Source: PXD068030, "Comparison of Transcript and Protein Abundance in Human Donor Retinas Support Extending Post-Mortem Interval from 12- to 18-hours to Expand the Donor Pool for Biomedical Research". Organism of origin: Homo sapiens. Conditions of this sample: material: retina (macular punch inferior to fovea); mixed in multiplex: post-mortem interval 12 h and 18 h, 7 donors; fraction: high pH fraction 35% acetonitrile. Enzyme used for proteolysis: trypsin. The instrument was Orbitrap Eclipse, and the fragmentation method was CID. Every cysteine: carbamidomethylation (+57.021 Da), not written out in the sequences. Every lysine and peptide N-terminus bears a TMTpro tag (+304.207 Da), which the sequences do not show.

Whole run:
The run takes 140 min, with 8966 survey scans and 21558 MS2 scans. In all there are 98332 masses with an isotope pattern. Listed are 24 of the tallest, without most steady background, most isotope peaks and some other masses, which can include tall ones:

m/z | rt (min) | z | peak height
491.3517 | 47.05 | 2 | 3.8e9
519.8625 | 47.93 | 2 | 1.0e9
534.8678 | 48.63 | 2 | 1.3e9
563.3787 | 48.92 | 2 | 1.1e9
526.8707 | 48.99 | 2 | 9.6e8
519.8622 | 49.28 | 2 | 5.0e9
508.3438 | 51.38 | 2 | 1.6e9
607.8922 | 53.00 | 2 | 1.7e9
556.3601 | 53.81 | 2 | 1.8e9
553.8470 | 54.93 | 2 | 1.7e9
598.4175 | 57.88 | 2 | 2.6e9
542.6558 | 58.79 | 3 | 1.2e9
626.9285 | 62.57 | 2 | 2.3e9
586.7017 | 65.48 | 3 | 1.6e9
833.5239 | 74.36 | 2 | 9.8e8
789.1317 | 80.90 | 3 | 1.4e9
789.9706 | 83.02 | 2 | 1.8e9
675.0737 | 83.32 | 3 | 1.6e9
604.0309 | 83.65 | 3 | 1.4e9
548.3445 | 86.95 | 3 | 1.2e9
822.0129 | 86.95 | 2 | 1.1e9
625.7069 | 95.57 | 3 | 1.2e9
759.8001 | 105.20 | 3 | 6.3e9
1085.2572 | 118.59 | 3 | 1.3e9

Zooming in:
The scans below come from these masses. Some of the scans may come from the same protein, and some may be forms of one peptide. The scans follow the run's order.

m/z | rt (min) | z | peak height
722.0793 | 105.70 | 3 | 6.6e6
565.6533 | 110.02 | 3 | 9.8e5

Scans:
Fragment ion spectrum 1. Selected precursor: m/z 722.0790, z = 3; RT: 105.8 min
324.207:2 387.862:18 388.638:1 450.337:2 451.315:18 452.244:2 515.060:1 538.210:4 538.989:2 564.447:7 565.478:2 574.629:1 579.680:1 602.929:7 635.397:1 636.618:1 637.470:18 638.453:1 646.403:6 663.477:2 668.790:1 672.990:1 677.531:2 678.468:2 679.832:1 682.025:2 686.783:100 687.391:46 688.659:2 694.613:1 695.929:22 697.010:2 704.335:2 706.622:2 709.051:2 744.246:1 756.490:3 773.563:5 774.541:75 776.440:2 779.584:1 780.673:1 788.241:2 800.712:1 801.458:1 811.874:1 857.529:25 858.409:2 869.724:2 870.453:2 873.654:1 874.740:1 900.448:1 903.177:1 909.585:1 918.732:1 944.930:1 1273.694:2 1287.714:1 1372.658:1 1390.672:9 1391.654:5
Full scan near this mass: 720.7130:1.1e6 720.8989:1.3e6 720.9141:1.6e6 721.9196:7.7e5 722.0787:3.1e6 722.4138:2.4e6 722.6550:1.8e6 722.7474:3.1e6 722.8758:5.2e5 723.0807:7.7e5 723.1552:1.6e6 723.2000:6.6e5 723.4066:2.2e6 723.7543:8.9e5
Interpreted peaks:
mz,ion
451.315,y1+
774.541,y4+
452.244,b1+
1390.672,b9+
1372.658,b9-H2O+
1391.654,b9+ iso1
Assignment: M[+15.9949]FESFIESVPLLK, probability 90%

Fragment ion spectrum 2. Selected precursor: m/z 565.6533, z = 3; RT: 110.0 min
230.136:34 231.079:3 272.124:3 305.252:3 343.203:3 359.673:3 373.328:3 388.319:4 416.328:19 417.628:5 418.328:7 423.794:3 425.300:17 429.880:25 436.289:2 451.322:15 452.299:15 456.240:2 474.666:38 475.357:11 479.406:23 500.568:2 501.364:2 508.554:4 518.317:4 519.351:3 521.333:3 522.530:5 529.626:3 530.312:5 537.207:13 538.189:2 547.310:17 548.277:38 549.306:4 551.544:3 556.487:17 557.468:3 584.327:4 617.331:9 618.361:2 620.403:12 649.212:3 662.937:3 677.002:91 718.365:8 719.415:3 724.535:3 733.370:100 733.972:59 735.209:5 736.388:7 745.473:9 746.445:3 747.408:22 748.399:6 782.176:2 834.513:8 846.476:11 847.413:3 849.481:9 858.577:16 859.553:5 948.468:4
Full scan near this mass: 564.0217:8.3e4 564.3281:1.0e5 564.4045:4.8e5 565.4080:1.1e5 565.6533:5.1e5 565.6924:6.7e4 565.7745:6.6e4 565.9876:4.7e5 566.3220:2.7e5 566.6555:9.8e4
Interpreted peaks:
mz,ion
343.203,y3+
584.327,y5+
747.408,y6+
846.476,y7+
736.388,b4+
849.481,b5+
718.365,b4-H2O+
748.399,y6+ iso1
Assignment: AWSSIVYQLIPN, probability 75%

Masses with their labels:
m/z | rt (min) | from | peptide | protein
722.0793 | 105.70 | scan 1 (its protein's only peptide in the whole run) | M[+15.9949]FESFIESVPLLK | PRKAR2A (rests on one peptide)
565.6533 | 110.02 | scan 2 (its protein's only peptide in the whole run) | AWSSIVYQLIPN (uncertain) | RRAGA (or a close relative), if the peptide is right (rests on one peptide)